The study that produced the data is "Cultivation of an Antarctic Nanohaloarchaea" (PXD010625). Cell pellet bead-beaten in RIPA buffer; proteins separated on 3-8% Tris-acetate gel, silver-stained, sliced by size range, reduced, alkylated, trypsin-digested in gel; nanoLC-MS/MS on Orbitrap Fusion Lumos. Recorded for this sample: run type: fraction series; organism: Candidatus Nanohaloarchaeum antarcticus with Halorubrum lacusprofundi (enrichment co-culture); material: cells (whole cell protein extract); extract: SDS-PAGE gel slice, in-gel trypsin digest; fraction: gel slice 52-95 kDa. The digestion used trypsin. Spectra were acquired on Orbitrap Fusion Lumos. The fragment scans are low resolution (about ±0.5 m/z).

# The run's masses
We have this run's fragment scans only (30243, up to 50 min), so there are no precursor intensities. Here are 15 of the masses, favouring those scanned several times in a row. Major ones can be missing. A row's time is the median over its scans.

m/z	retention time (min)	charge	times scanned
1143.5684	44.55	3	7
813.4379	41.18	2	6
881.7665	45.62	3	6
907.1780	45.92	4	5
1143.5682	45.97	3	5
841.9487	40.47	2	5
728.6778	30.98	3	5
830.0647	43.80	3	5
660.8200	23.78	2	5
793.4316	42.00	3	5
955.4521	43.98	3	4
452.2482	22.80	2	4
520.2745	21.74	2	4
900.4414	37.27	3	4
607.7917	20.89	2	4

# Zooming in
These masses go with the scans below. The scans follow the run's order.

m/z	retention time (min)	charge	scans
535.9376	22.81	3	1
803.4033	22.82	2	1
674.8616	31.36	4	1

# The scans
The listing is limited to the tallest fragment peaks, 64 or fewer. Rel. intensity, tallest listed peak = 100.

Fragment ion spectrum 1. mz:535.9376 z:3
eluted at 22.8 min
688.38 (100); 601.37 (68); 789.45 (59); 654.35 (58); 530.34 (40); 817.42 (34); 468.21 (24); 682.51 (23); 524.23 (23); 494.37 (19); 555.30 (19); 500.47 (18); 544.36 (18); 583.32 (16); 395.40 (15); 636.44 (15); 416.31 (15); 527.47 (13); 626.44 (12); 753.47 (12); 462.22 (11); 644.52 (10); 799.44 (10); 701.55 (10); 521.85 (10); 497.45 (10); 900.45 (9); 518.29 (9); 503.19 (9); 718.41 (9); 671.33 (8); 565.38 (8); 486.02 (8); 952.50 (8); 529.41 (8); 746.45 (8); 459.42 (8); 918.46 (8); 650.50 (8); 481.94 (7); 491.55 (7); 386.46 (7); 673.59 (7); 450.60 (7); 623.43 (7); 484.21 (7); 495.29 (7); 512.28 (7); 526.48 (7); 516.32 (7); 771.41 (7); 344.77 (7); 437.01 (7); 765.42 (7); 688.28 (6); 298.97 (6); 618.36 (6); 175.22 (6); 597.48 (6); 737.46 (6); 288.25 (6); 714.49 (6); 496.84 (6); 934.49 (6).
Interpreted peaks: 688.38 (y6) | 601.37 (y5) | 789.45 (y7) | 654.35 (b7) | 530.34 (p-H2O(3+)) | 817.42 (b8) | 494.37 (b10-H2O(2+) or b5-H2O) | 555.30 (a6) | 544.36 (y4) | 583.32 (b6) | 395.40 (y7(2+)) | 416.31 (y3) | 799.44 (b8-H2O) | 701.55 (y13-H2O(2+)) | 900.45 (b9-H2O) | 503.19 (b10(2+) or y14(3+)) | 565.38 (b6-H2O) | 952.50 (y8) | 918.46 (b9) | 771.41 (y7-H2O) | 344.77 (y6(2+)) | 175.22 (y1) | 288.25 (y2) | 934.49 (y8-H2O)
Putative peptide: VSHSTAAYTSGQQLR (99%)

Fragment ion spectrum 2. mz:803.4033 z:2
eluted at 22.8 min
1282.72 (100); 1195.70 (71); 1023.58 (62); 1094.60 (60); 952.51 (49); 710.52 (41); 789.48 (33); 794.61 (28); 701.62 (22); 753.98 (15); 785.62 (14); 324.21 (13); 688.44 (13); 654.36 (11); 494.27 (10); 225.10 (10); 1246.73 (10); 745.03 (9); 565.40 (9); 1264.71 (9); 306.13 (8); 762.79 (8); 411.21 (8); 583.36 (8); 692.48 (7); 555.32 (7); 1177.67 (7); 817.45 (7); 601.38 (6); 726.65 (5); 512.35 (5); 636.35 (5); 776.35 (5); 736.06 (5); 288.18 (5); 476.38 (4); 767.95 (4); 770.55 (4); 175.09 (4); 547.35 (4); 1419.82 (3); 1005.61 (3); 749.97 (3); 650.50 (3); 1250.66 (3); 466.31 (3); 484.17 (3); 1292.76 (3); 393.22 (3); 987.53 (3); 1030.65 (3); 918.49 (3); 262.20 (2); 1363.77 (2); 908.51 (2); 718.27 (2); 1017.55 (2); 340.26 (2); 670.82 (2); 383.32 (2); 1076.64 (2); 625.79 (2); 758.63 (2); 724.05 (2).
Same neutral mass as scan 1, at another charge and at about the same time. Recurring here: scan 1's b8, b9, y1, y2, y5, y6, y7 and y8.
Interpreted peaks: 1282.72 (y12) | 1195.70 (y11) | 1023.58 (y9) | 1094.60 (y10) | 952.51 (y8) | 710.52 (y13(2+)) | 789.48 (y7) | 794.61 (p-H2O(2+)) | 701.62 (y13-H2O(2+)) | 753.98 (y14(2+)) | 324.21 (b3) | 688.44 (y6) | 654.36 (b7) | 494.27 (b5-H2O) | 745.03 (y14-H2O(2+)) | 565.40 (b6-H2O) | 1264.71 (y12-H2O) | 306.13 (b3-H2O) | 411.21 (b4) | 555.32 (a6) | 1177.67 (y11-H2O) | 817.45 (b8) | 601.38 (y5) | 512.35 (b5) | 636.35 (b7-H2O) | 288.18 (y2) | 175.09 (y1) | 1419.82 (y13) | 393.22 (b4-H2O) | 987.53 (b10-H2O) | 918.49 (b9) | 383.32 (a4) | 1076.64 (y10-H2O)
Putative peptide: VSHSTAAYTSGQQLR (99%)

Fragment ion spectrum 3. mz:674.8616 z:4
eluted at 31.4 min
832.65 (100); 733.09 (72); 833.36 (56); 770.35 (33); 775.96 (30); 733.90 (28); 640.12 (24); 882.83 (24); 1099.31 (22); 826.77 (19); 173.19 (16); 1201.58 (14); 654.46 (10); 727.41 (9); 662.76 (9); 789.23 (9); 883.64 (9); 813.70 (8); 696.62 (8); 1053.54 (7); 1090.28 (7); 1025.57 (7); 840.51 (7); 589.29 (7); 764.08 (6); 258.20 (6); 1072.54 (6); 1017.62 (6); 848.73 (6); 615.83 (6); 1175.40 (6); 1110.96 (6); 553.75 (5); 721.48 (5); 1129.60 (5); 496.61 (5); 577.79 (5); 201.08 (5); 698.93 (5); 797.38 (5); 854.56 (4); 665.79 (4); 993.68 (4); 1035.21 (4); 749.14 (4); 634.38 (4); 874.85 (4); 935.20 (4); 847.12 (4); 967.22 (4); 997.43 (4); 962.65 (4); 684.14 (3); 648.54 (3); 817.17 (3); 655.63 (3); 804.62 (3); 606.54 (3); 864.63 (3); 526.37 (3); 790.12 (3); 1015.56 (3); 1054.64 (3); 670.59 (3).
Interpreted peaks: none
Putative peptide: unidentified

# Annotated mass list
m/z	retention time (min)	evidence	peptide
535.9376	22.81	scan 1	VSHSTAAYTSGQQLR
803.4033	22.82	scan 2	VSHSTAAYTSGQQLR
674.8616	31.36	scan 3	no label